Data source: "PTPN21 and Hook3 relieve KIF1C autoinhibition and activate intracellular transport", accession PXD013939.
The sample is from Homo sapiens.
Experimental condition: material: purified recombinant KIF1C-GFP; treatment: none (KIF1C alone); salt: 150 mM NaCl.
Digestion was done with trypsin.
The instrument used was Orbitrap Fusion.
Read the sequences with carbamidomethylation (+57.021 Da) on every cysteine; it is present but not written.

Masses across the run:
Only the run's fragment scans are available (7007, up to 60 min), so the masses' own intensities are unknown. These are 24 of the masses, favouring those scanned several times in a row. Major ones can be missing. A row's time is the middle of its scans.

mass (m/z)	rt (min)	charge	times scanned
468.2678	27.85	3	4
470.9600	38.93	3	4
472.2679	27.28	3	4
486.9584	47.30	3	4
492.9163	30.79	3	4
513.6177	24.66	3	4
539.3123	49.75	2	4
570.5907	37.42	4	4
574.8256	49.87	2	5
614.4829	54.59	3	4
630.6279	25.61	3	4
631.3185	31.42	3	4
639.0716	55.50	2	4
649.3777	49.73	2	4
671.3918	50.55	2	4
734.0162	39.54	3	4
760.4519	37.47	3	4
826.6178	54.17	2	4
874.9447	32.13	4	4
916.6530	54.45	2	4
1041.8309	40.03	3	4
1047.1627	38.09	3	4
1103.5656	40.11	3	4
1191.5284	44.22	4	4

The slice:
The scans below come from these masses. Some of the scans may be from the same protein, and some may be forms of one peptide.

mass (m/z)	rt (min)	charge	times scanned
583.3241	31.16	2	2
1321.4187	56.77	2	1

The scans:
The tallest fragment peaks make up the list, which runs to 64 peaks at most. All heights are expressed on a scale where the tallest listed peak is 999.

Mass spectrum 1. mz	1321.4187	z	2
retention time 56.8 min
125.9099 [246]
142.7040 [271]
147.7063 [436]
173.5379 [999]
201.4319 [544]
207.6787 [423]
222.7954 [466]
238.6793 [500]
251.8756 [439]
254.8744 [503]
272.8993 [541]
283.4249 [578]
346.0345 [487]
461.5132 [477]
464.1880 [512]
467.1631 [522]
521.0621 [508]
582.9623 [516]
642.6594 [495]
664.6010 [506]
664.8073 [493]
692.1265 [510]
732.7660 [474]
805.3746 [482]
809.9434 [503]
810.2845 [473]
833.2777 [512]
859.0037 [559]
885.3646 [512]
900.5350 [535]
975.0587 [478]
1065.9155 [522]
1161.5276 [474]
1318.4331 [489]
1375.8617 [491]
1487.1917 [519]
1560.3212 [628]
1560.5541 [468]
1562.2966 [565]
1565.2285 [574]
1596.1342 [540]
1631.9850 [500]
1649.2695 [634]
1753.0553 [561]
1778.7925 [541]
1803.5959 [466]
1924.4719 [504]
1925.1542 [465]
Proposed sequence: no reliable match

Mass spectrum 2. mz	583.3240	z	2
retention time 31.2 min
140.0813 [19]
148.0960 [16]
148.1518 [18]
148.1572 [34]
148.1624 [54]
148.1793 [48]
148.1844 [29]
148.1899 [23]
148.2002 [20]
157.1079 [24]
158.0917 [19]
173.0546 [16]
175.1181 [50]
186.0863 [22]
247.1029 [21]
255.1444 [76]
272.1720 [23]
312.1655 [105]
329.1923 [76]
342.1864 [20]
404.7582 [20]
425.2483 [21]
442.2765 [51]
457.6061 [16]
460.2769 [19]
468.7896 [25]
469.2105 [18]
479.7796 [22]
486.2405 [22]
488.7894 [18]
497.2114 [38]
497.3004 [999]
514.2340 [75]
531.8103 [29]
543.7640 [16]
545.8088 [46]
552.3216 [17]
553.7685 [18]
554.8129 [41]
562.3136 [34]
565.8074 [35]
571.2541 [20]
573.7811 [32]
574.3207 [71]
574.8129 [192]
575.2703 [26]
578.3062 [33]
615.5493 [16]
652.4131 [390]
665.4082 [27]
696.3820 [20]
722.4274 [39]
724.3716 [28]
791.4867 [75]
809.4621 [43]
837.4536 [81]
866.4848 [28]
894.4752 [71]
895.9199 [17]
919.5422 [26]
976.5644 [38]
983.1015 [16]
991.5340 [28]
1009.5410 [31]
Proposed sequence: RGETSLLHPR
Assignment confidence: 0.60
Other candidates: something else (prob. 0.40)
Marked peaks:
140.0813 [19] (unassigned)
148.0960 [16] (unassigned)
148.1518 [18] (unassigned)
148.1572 [34] (unassigned)
148.1624 [54] (unassigned)
148.1793 [48] (unassigned)
148.1844 [29] (unassigned)
148.1899 [23] (unassigned)
148.2002 [20] (unassigned)
157.1079 [24] (y1-H2O)
158.0917 [19] (y1-NH3)
173.0546 [16] (unassigned)
175.1181 [50] (y1)
186.0863 [22] (unassigned)
247.1029 [21] (unassigned)
255.1444 [76] (y2-NH3)
272.1720 [23] (y2)
312.1655 [105] (unassigned)
329.1923 [76] (unassigned)
342.1864 [20] (unassigned)
404.7582 [20] (unassigned)
425.2483 [21] (unassigned)
442.2765 [51] (unassigned)
457.6061 [16] (unassigned)
460.2769 [19] (unassigned)
468.7896 [25] (unassigned)
469.2105 [18] (unassigned)
479.7796 [22] (unassigned)
486.2405 [22] (unassigned)
488.7894 [18] (unassigned)
497.2114 [38] (unassigned)
497.3004 [999] (unassigned)
514.2340 [75] (unassigned)
531.8103 [29] (unassigned)
543.7640 [16] (unassigned)
545.8088 [46] (unassigned)
552.3216 [17] (unassigned)
553.7685 [18] (unassigned)
554.8129 [41] (unassigned)
562.3136 [34] (unassigned)
565.8074 [35] (unassigned)
571.2541 [20] (unassigned)
573.7811 [32] (unassigned)
574.3207 [71] (precursor-H2O^2+)
574.8129 [192] (precursor-NH3^2+)
575.2703 [26] (unassigned)
578.3062 [33] (unassigned)
615.5493 [16] (unassigned)
652.4131 [390] (unassigned)
665.4082 [27] (unassigned)
696.3820 [20] (unassigned)
722.4274 [39] (y6)
724.3716 [28] (unassigned)
791.4867 [75] (unassigned)
809.4621 [43] (unassigned)
837.4536 [81] (unassigned)
866.4848 [28] (a8)
894.4752 [71] (b8)
895.9199 [17] (unassigned)
919.5422 [26] (unassigned)
976.5644 [38] (unassigned)
983.1015 [16] (unassigned)
991.5340 [28] (b9)
1009.5410 [31] (y9)

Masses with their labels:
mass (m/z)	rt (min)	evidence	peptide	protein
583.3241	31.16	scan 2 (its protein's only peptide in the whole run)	RGETSLLHPR (uncertain)	GRHL3, if the peptide is right (rests on one peptide)
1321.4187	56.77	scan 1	not assigned	-